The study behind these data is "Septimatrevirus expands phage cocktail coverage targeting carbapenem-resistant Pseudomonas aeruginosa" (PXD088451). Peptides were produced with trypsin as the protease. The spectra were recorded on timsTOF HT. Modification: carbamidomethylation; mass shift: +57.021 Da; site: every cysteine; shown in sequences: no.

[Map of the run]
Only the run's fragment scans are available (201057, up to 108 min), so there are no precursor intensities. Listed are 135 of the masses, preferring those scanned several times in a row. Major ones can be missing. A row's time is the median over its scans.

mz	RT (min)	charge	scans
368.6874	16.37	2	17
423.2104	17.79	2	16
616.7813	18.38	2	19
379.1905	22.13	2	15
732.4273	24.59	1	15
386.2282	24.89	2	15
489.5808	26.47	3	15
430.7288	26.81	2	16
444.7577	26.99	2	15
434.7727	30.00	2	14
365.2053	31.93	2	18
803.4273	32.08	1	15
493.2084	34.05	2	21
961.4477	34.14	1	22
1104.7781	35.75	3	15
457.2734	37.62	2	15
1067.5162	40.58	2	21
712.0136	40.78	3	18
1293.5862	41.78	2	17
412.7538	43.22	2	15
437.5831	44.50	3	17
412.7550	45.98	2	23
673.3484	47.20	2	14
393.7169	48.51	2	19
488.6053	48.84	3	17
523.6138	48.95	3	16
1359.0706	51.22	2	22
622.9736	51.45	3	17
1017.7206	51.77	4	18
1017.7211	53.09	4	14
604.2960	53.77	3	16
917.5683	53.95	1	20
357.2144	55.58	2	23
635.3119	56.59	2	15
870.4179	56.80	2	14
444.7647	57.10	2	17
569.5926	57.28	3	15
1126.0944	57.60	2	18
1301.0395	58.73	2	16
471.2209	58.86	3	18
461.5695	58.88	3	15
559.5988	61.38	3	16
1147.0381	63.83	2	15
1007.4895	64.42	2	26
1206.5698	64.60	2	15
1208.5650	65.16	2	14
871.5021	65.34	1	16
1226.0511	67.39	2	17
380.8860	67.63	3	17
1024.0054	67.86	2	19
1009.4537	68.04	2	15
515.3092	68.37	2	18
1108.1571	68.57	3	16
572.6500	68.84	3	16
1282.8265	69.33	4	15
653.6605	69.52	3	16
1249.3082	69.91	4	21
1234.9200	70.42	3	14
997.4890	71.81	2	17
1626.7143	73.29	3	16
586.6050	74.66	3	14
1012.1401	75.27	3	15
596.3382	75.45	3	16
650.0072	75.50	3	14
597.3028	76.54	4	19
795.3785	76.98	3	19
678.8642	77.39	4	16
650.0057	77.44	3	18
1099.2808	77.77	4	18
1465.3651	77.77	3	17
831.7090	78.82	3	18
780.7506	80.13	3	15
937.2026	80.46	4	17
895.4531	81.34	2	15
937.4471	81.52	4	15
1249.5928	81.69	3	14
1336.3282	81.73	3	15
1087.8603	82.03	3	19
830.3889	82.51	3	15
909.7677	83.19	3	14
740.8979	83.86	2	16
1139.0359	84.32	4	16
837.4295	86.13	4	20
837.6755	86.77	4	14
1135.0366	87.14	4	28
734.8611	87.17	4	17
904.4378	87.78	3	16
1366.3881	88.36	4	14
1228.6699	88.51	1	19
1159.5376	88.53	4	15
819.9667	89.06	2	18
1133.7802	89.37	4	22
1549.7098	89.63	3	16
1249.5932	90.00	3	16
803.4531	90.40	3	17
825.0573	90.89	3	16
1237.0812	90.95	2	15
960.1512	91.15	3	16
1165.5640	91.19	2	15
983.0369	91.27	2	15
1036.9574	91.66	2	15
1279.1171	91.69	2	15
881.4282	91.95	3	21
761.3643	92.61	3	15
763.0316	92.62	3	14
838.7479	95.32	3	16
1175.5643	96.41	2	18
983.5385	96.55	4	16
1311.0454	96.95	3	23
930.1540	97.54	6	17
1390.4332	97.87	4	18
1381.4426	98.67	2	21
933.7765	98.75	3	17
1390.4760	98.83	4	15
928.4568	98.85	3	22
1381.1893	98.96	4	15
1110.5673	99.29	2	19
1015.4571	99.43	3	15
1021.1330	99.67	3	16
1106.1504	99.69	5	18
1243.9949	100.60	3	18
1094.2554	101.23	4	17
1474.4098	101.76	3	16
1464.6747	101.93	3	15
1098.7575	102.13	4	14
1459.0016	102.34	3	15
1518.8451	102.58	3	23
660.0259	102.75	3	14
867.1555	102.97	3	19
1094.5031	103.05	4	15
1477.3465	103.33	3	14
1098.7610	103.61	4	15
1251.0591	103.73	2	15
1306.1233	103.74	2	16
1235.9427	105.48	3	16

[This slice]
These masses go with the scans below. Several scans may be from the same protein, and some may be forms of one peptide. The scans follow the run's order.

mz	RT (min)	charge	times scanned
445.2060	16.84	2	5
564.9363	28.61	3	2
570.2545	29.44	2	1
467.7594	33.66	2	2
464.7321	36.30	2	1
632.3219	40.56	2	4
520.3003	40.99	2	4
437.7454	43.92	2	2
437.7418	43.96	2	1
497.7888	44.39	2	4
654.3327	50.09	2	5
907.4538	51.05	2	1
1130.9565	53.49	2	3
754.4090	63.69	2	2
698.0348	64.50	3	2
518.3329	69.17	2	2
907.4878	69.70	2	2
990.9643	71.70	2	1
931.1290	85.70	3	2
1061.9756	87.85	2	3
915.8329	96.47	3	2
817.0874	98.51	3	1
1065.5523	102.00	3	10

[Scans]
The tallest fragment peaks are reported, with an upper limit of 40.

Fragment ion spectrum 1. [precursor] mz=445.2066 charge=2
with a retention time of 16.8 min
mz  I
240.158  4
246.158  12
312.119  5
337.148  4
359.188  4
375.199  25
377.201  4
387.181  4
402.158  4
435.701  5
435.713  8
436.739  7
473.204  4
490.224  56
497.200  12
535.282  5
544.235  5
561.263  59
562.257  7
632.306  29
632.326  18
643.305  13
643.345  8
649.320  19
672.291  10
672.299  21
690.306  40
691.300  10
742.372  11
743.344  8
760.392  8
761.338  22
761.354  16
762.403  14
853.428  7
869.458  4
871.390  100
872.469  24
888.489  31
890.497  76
ID: QAEADEAR (99%)
Peak annotations: 246.16 = y2+, 312.12 = b3-NH3+, 337.15 = y6-NH3++, 375.20 = y3+, 473.20 = y4-NH3+, 490.22 = y4+, 497.20 = b5-H2O+, 544.24 = y5-NH3+, 561.26 = y5+, 672.29 = y6-H2O+, 690.31 = y6+, 761.34 = y7+

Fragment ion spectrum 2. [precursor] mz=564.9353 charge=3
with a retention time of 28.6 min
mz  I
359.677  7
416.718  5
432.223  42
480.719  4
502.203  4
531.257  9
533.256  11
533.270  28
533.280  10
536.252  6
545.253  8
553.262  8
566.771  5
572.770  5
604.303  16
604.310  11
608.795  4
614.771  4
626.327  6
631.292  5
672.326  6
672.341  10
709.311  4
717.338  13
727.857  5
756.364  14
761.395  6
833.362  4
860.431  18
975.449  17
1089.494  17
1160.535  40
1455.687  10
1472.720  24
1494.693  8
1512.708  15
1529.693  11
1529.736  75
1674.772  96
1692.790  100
ID: YGESRPVADNATAEGR (99%)
Peak annotations: 359.68 = y7++, 432.22 = y4+, 533.27 = y5+, 536.25 = b10-H2O++, 545.25 = b10++, 604.30 = y6+, 631.29 = b12++, 672.34 = y13++, 727.86 = y14-H2O++, 756.36 = y15-H2O++, 833.36 = y8+, 860.43 = b8+, 975.45 = b9+, 1089.49 = b10+, 1160.54 = b11+, 1455.69 = y14-NH3+, 1472.72 = y14+, 1512.71 = y15-NH3+, 1529.74 = y15+, 1692.79 = prec+

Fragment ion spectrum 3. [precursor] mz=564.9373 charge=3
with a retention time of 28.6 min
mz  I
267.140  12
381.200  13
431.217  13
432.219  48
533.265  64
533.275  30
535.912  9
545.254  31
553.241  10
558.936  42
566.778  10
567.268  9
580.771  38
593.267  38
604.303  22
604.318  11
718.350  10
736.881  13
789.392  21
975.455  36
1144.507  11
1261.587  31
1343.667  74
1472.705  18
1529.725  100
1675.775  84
Same precursor as scan 2 and at about the same time. The peaks in common include scan 2's b9+, b10++, y4+, y5+, y6+, y14+ and y15+.
ID: YGESRPVADNATAEGR (99%)
Peak annotations: 267.14 = y5++, 432.22 = y4+, 533.27 = y5+, 545.25 = b10++, 558.94 = prec-H2O+++, 580.77 = b11++, 593.27 = b5+, 604.30 = y6+, 718.35 = y7+, 789.39 = b7+, 975.46 = b9+, 1261.59 = b12+, 1343.67 = y13+, 1472.71 = y14+, 1529.73 = y15+

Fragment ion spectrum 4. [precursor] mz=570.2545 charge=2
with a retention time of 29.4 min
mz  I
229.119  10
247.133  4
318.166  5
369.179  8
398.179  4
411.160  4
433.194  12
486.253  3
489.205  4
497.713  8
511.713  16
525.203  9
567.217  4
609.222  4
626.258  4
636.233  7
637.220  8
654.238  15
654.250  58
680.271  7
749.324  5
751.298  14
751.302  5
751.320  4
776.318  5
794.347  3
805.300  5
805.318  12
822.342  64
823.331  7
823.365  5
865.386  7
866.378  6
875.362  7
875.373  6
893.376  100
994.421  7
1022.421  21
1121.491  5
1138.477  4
ID: SGHENEPAAEV (99%)
Peak annotations: 229.12 = y2-H2O+, 247.13 = y2+, 318.17 = y3+, 369.18 = EPAA internal, 411.16 = b4+, 486.25 = y5+, 511.71 = b10++, 525.20 = b5+, 626.26 = a6+, 636.23 = b6-H2O+, 637.22 = b6-NH3+, 654.25 = b6+, 751.30 = b7+, 794.35 = a8+, 805.32 = b8-NH3+, 822.34 = b8+, 865.39 = a9+, 875.36 = b9-H2O+, 893.38 = b9+, 994.42 = a10+, 1022.42 = b10+

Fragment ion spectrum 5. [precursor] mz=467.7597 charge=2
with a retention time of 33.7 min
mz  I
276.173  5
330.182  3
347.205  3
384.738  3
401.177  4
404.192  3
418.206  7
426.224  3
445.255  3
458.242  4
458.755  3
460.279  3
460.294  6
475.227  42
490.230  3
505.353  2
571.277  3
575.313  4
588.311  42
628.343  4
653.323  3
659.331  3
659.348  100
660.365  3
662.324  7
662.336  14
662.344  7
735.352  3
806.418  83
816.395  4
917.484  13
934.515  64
ID: KFALGGGER (99%)
Peak annotations: 276.17 = b2+, 330.18 = y7++, 347.21 = b3+, 401.18 = y4-NH3+, 418.21 = y4+, 458.76 = prec-H2O++, 460.29 = b4+, 475.23 = y5+, 588.31 = y6+, 659.35 = y7+, 806.42 = y8+, 934.52 = prec+

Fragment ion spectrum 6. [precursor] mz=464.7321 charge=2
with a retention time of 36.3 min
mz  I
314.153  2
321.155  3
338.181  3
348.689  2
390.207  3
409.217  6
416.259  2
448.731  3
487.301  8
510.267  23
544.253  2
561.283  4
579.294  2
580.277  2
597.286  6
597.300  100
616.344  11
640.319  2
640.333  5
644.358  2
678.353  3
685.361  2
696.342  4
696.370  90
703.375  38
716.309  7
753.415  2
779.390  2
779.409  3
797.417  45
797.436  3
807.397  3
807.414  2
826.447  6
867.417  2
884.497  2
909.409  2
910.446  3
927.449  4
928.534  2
ID: MTVSTAYR (99%)
Peak annotations: 314.15 = b3-H2O+, 321.16 = y2-NH3+, 338.18 = y2+, 348.69 = y6++, 390.21 = y7-H2O++, 409.22 = y3+, 510.27 = y4+, 579.29 = y5-H2O+, 580.28 = y5-NH3+, 597.30 = y5+, 678.35 = y6-H2O+, 696.37 = y6+, 779.41 = y7-H2O+, 797.42 = y7+

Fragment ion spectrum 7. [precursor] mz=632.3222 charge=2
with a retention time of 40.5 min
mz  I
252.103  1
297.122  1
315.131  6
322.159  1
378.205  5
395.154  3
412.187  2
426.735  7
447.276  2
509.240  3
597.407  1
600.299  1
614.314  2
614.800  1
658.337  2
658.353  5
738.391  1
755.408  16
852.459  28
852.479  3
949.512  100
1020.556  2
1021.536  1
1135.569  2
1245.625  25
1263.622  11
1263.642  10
ID: QDAPPPPDLASR (99%)
Peak annotations: 297.12 = b3-H2O+, 315.13 = b3+, 378.21 = y7++, 395.15 = b4-NH3+, 412.19 = b4+, 426.74 = y8++, 509.24 = b5+, 658.35 = y6+, 738.39 = y7-NH3+, 755.41 = y7+, 852.46 = y8+, 949.51 = y9+, 1020.56 = y10+, 1135.57 = y11+, 1263.64 = prec+

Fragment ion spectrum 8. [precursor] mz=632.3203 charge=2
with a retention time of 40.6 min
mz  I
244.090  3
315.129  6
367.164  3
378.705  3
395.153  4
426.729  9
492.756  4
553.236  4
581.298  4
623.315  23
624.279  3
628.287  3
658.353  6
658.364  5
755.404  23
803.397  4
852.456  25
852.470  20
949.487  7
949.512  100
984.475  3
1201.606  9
The same precursor as scan 7 and at about the same time. Recurring here: that scan's b3+, y6+, y7+, y8+, y8++ and y9+.
ID: QDAPPPPDLASR (90%)
Peak annotations: 244.09 = b2+, 315.13 = b3+, 395.15 = b4-NH3+, 426.73 = y8++, 623.32 = prec-H2O++, 658.35 = y6+, 755.40 = y7+, 852.46 = y8+, 949.51 = y9+, 984.48 = b10-H2O+

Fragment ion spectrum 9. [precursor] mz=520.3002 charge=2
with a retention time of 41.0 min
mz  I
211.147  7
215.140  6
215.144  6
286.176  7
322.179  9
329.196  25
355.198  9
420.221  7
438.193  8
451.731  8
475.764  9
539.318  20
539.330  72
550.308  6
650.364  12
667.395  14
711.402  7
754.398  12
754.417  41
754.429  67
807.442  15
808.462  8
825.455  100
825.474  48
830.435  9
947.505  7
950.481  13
ID: TLASQPLGPR (99%)
Peak annotations: 215.14 = b2+, 286.18 = b3+, 329.20 = y3+, 355.20 = b4-H2O+, 539.33 = y5+, 650.36 = y6-NH3+, 667.40 = y6+, 711.40 = b7+, 754.42 = y7+, 807.44 = y8-H2O+, 825.46 = y8+

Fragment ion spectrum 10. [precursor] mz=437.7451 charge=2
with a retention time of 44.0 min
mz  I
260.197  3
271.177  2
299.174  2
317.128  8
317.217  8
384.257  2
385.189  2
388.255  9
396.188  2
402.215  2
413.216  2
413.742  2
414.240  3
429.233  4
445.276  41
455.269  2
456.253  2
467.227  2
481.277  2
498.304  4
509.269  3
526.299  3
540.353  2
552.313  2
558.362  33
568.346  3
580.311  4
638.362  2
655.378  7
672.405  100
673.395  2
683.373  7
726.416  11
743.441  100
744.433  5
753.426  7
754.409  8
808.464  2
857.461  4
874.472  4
ID: MANIGAGLK (99%)
Peak annotations: 260.20 = y2+, 299.17 = ANI internal, 317.13 = b3+, 317.22 = y3+, 388.26 = y4+, 429.23 = prec-NH3++, 445.28 = y5+, 558.36 = y6+, 655.38 = y7-NH3+, 672.41 = y7+, 726.42 = y8-NH3+, 743.44 = y8+

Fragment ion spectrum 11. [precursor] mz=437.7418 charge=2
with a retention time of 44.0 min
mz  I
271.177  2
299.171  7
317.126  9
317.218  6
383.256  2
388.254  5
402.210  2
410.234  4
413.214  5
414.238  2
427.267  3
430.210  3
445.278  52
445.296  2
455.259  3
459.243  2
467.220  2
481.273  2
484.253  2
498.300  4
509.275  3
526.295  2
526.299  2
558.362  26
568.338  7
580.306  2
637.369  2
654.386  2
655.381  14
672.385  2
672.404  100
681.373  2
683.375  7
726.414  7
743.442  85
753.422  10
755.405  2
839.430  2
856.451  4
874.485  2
The same precursor as scan 10 and at about the same time. Recurring here: that scan's b3+, y3+, y4+, y5+, y6+, y7+ and y8+.
ID: MANIGAGLK (90%)
Peak annotations: 299.17 = ANI internal, 317.13 = b3+, 317.22 = y3+, 388.25 = y4+, 430.21 = b4+, 445.28 = y5+, 558.36 = y6+, 655.38 = y7-NH3+, 672.40 = y7+, 726.41 = y8-NH3+, 743.44 = y8+, 874.49 = prec+

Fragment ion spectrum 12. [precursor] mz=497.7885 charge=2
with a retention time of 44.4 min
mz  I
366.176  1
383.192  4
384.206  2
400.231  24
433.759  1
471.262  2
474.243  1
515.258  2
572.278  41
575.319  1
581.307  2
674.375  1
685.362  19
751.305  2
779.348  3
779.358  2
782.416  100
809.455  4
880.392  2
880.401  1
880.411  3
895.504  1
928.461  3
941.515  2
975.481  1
ID: VIPIGDPQR (99%)
Peak annotations: 383.19 = PIGD internal, 400.23 = y3+, 515.26 = y4+, 572.28 = y5+, 685.36 = y6+, 782.42 = y7+, 895.50 = y8+

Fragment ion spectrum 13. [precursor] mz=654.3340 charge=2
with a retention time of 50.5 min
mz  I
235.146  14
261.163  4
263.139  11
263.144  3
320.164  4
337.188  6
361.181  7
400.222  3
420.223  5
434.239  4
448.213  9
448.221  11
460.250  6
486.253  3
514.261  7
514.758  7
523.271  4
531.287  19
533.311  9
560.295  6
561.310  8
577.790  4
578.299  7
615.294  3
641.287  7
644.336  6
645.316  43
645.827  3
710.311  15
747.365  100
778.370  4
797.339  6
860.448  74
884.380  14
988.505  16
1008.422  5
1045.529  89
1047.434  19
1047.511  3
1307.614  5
ID: YVGQLTDAVEGR (99%)
Peak annotations: 235.15 = a2+, 263.14 = b2+, 320.16 = b3+, 361.18 = y3+, 400.22 = GQLT internal, 420.22 = a4+, 448.22 = b4+, 460.25 = y4+, 486.25 = y9-NH3++, 514.26 = y5-NH3+, 514.76 = y10-NH3++, 523.27 = y10++, 531.29 = y5+, 533.31 = a5+, 561.31 = b5+, 644.34 = b6-H2O+, 645.32 = prec-H2O++, 645.83 = prec-NH3++, 747.37 = y7+, 860.45 = y8+, 988.51 = y9+, 1045.53 = y10+

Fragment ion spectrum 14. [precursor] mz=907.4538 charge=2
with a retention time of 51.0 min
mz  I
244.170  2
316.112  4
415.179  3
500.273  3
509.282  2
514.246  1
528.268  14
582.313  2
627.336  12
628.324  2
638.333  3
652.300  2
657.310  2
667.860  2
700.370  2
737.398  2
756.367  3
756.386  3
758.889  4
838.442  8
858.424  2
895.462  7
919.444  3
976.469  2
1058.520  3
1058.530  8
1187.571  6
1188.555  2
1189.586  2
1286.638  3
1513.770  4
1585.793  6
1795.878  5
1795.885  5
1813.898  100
ID: VEADLVEYGTVEQHPK (99%)
Peak annotations: 244.17 = y2+, 316.11 = EAD internal, 415.18 = b4+, 500.27 = a5+, 509.28 = y4+, 528.27 = b5+, 627.34 = b6+, 638.33 = y5+, 700.37 = y12++, 737.40 = y6+, 756.39 = b7+, 838.44 = y7+, 895.46 = y8+, 919.44 = b8+, 976.47 = b9+, 1058.53 = y9+, 1187.57 = y10+, 1286.64 = y11+, 1585.79 = y14+, 1813.90 = prec+

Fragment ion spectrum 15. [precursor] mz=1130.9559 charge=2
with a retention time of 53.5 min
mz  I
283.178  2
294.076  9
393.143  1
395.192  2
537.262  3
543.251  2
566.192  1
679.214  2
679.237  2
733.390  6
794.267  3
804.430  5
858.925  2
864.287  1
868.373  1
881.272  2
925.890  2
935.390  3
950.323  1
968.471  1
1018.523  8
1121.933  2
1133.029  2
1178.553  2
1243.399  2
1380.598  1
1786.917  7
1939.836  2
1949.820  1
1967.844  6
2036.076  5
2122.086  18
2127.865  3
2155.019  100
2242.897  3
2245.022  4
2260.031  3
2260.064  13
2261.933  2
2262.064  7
ID: AAPAPEPVADVCSDSDNDGVCD (99%)
Peak annotations: 294.08 = y2+, 393.14 = y3+, 395.19 = PAPE internal, 537.26 = b6+, 679.24 = y6+, 733.39 = b8+, 794.27 = y7+, 804.43 = b9+, 1018.52 = b11+, 1121.93 = prec-H2O++, 1178.55 = b12+, 1243.40 = y11+, 1380.60 = b14+, 1939.84 = a20+, 1949.82 = b20-H2O+, 1967.84 = b20+, 2127.87 = b21+

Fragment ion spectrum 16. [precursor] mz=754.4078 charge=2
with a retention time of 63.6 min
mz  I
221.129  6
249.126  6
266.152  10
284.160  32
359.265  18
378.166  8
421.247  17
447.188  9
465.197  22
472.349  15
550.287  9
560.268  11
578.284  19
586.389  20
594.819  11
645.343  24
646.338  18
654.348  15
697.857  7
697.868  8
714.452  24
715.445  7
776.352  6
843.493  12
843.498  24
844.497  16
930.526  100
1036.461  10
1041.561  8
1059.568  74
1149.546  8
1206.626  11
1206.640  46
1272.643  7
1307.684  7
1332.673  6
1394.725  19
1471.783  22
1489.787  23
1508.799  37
ID: ISTFESEQNLLVK (99%)
Peak annotations: 221.13 = TF-CO internal, 249.13 = TF internal, 284.16 = b3-H2O+, 359.27 = y3+, 378.17 = TFE internal, 465.20 = STFE internal, 472.35 = y4+, 550.29 = a5+, 560.27 = b5-H2O+, 578.28 = b5+, 586.39 = y5+, 594.82 = y10-H2O++, 645.34 = y11-H2O++, 654.35 = y11++, 697.86 = y12++, 714.45 = y6+, 776.35 = b7-H2O+, 843.49 = y7+, 930.53 = y8+, 1036.46 = b9+, 1041.56 = y9-H2O+, 1059.57 = y9+, 1149.55 = b10+, 1206.64 = y10+, 1307.68 = y11+, 1394.73 = y12+

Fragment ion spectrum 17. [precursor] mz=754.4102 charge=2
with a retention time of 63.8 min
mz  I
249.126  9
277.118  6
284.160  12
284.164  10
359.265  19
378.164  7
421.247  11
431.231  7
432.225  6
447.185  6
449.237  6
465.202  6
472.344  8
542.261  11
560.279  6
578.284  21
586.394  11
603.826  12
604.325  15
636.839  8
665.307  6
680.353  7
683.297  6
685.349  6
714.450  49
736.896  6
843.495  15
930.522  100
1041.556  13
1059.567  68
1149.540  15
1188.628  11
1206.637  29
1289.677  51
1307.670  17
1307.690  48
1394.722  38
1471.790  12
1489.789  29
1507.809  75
The same precursor as scan 16 and at about the same time. Recurring here: that scan's y5+, y6+, y7+, y8+, y9+, y10+, y11+ and y12+.
ID: ISTFESEQNLLVK (99%)
Peak annotations: 277.12 = FE internal, 284.16 = b3-H2O+, 359.27 = y3+, 378.16 = TFE internal, 421.25 = a4+, 431.23 = b4-H2O+, 449.24 = b4+, 472.34 = y4+, 560.28 = b5-H2O+, 578.28 = b5+, 586.39 = y5+, 603.83 = y10++, 604.33 = y10++ isotope, 665.31 = b6+, 714.45 = y6+, 843.50 = y7+, 930.52 = y8+, 1041.56 = y9-H2O+, 1059.57 = y9+, 1149.54 = b10+, 1188.63 = y10-H2O+, 1206.64 = y10+, 1289.68 = y11-H2O+, 1307.69 = y11+, 1394.72 = y12+, 1507.81 = prec+

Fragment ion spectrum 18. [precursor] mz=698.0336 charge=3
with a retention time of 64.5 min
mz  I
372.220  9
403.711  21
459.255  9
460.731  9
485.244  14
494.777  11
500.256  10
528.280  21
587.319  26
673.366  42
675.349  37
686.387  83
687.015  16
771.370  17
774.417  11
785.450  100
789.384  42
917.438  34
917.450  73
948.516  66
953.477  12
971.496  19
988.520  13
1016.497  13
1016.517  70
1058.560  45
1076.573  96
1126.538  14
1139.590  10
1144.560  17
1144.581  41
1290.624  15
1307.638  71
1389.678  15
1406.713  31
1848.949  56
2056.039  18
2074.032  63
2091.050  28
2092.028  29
ID: EREIFNQVQYVVQSGPAK (99%)
Peak annotations: 372.22 = y4+, 459.26 = y5+, 500.26 = b8-NH3++, 528.28 = b4+, 587.32 = y6+, 675.35 = b5+, 686.39 = y7+, 771.37 = b6-H2O+, 785.45 = y8+, 789.38 = b6+, 917.45 = b7+, 948.52 = y9+, 988.52 = a8+, 1016.52 = b8+, 1058.56 = y10-H2O+, 1076.57 = y10+, 1144.58 = b9+, 1290.62 = b10-NH3+, 1307.64 = b10+, 1389.68 = b11-NH3+, 1406.71 = b11+

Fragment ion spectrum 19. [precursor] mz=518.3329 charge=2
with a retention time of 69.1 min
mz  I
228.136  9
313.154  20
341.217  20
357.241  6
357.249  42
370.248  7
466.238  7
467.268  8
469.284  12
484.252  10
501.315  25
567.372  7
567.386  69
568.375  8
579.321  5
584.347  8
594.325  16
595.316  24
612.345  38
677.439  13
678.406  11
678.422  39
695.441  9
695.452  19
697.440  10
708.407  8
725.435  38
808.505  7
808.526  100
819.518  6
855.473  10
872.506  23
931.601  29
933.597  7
ID: NILQPLPLK (99%)
Peak annotations: 228.14 = b2+, 341.22 = b3+, 357.25 = y3+, 469.28 = b4+, 567.39 = y5+, 678.42 = y6-NH3+, 695.44 = y6+, 808.53 = y7+

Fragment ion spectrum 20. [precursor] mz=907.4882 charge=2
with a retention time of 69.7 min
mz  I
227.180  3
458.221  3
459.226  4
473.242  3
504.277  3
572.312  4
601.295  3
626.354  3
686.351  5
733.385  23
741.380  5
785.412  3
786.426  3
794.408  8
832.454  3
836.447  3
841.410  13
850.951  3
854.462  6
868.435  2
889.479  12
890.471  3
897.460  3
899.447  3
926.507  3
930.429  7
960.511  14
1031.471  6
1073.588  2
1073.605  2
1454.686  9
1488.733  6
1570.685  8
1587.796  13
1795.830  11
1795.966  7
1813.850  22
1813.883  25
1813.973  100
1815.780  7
ID: ILVDGQDIAGVTQESLR (99%)
Peak annotations: 227.18 = b2+, 504.28 = y4+, 626.35 = b6+, 733.39 = y6+, 741.38 = b7+, 785.41 = y15-H2O++, 794.41 = y15++, 832.45 = y7+, 836.45 = b8-H2O+, 850.95 = y16++, 854.46 = b8+, 889.48 = y8+, 960.51 = y9+, 1073.59 = y10+, 1488.73 = y14+, 1587.80 = y15+, 1813.97 = prec+
Likely co-fragmented peptide: IDMLVNVTGANSPEEAR, charge 2, m/z 908.45; its peaks: 473.24 = b4+, 572.31 = b5+, 601.30 = y5+, 686.35 = b6+, 930.43 = y9+, 1031.47 = y10+

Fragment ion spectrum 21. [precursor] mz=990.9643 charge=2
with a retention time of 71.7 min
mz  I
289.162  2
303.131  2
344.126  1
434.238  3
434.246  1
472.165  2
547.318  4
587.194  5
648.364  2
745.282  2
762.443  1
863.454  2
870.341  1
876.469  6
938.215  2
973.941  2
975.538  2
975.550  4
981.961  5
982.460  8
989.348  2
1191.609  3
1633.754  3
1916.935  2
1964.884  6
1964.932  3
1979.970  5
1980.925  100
ID: QSSGEDWTDVDLTLSTAR (90%)
Peak annotations: 303.13 = b3+, 434.24 = y4+, 472.17 = b5-NH3+, 547.32 = y5+, 587.19 = b6-NH3+, 648.36 = y6+, 876.47 = y8+, 975.55 = y9+, 981.96 = prec-H2O++, 982.46 = prec-NH3++, 989.35 = b9-NH3+, 1191.61 = y11+

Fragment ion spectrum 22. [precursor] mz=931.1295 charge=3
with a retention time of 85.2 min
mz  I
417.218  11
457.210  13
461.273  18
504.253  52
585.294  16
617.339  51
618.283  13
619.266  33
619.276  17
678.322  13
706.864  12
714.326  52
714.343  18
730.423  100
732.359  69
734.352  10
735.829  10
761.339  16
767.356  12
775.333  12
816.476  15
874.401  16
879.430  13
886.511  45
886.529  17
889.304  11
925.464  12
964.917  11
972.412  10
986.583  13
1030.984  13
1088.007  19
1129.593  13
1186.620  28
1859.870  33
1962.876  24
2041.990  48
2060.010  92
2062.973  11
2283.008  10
ID: EFIDNLPQGFDTEVGENGVLLSGGQR (90%)
Peak annotations: 417.22 = y4+, 504.25 = y5+, 585.29 = y12-NH3++, 617.34 = y6+, 619.28 = b5+, 714.34 = b6-H2O+, 730.42 = y7+, 732.36 = b6+, 886.51 = y9+, 1129.59 = y11+, 1186.62 = y12+, 1962.88 = b18+, 2041.99 = y20-H2O+, 2060.01 = y20+

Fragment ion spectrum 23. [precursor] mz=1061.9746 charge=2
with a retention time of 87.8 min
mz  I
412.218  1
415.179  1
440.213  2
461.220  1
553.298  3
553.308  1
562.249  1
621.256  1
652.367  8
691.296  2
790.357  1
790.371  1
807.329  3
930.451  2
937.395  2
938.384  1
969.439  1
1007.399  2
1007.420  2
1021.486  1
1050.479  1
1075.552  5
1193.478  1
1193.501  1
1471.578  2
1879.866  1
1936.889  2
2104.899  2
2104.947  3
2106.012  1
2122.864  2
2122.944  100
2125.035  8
ID: ADGPVLVDYWAEWCGPCK (99%)
Peak annotations: 412.22 = a5+, 440.21 = b5+, 461.22 = y4+, 553.30 = b6+, 621.26 = y5+, 652.37 = b7+, 807.33 = y6+, 930.45 = b9+, 1007.40 = y8+, 1193.48 = y9+, 1471.58 = y11+, 1879.87 = y15+, 1936.89 = y16+, 2122.94 = prec+

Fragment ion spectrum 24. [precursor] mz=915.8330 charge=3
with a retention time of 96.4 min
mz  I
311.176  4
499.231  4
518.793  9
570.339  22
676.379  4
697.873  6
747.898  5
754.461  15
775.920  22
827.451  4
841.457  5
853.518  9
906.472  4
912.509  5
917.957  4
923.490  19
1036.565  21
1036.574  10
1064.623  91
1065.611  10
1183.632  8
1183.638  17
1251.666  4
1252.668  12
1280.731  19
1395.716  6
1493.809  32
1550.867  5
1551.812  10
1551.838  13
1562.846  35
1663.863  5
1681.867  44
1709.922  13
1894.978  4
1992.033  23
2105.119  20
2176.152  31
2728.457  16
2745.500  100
ID: RPWGVNNVIFPNVGMPNVLAPLQGR (90%)
Peak annotations: 499.23 = PNVGM internal, 518.79 = b9++, 570.34 = y5+, 676.38 = y13++, 697.87 = b12++, 754.46 = y7+, 775.92 = b14++, 853.52 = y8+, 906.47 = b8-NH3+, 923.49 = b8+, 1036.57 = b9+, 1064.62 = y10+, 1183.64 = b10+, 1252.67 = y12+, 1493.81 = b13+, 1562.85 = y15+, 1663.86 = b15-H2O+, 1681.87 = b15+, 1709.92 = y16+, 1992.03 = b18+, 2105.12 = b19+, 2176.15 = b20+, 2745.50 = prec+

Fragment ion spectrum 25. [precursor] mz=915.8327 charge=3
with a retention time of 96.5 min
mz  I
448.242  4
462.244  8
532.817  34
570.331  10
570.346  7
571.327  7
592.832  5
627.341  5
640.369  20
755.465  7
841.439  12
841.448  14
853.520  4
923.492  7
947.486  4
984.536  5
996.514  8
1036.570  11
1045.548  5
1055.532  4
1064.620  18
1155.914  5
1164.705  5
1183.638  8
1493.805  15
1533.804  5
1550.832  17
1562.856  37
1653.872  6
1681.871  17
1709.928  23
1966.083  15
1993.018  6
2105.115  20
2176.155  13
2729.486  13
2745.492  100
The same precursor as scan 24 and at about the same time. The peaks in common include that scan's b15+, b19+, b20+, y5+, y8+, y10+, y15+ and y16+.
ID: RPWGVNNVIFPNVGMPNVLAPLQGR (90%)
Peak annotations: 462.24 = b8++, 532.82 = y10++, 570.33 = y5+, 841.44 = b15++, 853.52 = y8+, 923.49 = b8+, 996.51 = b18++, 1036.57 = b9+, 1064.62 = y10+, 1183.64 = b10+, 1493.81 = b13+, 1533.80 = b14-NH3+, 1550.83 = b14+, 1562.86 = y15+, 1653.87 = a15+, 1681.87 = b15+, 1709.93 = y16+, 2105.12 = b19+, 2176.16 = b20+, 2745.49 = prec+

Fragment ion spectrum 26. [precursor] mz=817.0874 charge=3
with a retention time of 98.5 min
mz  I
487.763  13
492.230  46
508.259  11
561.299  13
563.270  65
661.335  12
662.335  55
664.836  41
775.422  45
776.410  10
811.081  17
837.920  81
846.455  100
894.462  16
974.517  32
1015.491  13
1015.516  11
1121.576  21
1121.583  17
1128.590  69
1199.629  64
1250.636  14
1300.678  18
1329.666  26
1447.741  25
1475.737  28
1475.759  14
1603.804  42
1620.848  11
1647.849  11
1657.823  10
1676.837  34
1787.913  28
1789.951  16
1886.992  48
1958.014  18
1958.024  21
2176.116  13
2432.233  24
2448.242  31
ID: TTANAAKDELLAEFQALVADTEK (99%)
Peak annotations: 487.76 = y9++, 492.23 = y4+, 508.26 = b10++, 561.30 = y10++, 563.27 = y5+, 661.34 = y12++, 662.34 = y6+, 664.84 = b13++, 775.42 = y7+, 811.08 = prec-H2O+++, 837.92 = b16++, 846.46 = y8+, 894.46 = b17++, 974.52 = y9+, 1015.52 = b10+, 1121.58 = y10+, 1128.59 = b11+, 1199.63 = b12+, 1250.64 = y11+, 1447.74 = a14+, 1475.74 = b14+, 1603.80 = b15+, 1657.82 = b16-NH3+, 1787.91 = b17+, 1886.99 = b18+, 1958.02 = b19+, 2176.12 = y20+

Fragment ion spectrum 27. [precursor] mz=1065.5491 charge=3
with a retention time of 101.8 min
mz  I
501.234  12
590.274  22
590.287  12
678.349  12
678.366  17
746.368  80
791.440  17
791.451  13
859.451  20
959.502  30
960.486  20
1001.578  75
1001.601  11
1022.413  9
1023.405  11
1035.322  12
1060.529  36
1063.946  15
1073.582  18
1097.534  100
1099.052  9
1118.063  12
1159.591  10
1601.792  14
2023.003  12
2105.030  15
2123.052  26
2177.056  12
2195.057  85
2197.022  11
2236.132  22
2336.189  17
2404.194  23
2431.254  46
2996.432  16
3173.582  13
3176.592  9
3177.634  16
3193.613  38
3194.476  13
ID: GQPAPLNLPIPPYTFDADDVITIGVDQEKA (90%)
Peak annotations: 501.23 = DQEK internal, 590.27 = y5+, 678.35 = b7+, 746.37 = y7+, 791.44 = b8+, 859.45 = y8+, 960.49 = y9+, 1001.58 = b10+, 1073.58 = y10+, 1097.53 = y20++, 2023.00 = b19+, 2105.03 = b20-NH3+, 2177.06 = y20-NH3+, 2336.19 = b22+, 2404.19 = y22+, 2431.25 = b23-H2O+

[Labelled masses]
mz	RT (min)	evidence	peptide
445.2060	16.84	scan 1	QAEADEAR
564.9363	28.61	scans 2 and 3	YGESRPVADNATAEGR
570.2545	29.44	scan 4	SGHENEPAAEV
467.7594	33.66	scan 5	KFALGGGER
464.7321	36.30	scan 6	MTVSTAYR
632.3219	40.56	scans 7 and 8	QDAPPPPDLASR
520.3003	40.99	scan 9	TLASQPLGPR
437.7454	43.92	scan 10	MANIGAGLK
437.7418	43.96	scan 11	MANIGAGLK
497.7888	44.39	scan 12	VIPIGDPQR
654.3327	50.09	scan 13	YVGQLTDAVEGR
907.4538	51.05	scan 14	VEADLVEYGTVEQHPK
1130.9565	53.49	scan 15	AAPAPEPVADVCSDSDNDGVCD
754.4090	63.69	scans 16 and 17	ISTFESEQNLLVK
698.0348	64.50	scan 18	EREIFNQVQYVVQSGPAK
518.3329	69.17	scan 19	NILQPLPLK
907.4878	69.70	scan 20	ILVDGQDIAGVTQESLR
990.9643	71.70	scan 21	QSSGEDWTDVDLTLSTAR
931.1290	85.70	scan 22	EFIDNLPQGFDTEVGENGVLLSGGQR
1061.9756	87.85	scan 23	ADGPVLVDYWAEWCGPCK
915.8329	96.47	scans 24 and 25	RPWGVNNVIFPNVGMPNVLAPLQGR
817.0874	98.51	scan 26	TTANAAKDELLAEFQALVADTEK
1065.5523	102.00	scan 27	GQPAPLNLPIPPYTFDADDVITIGVDQEKA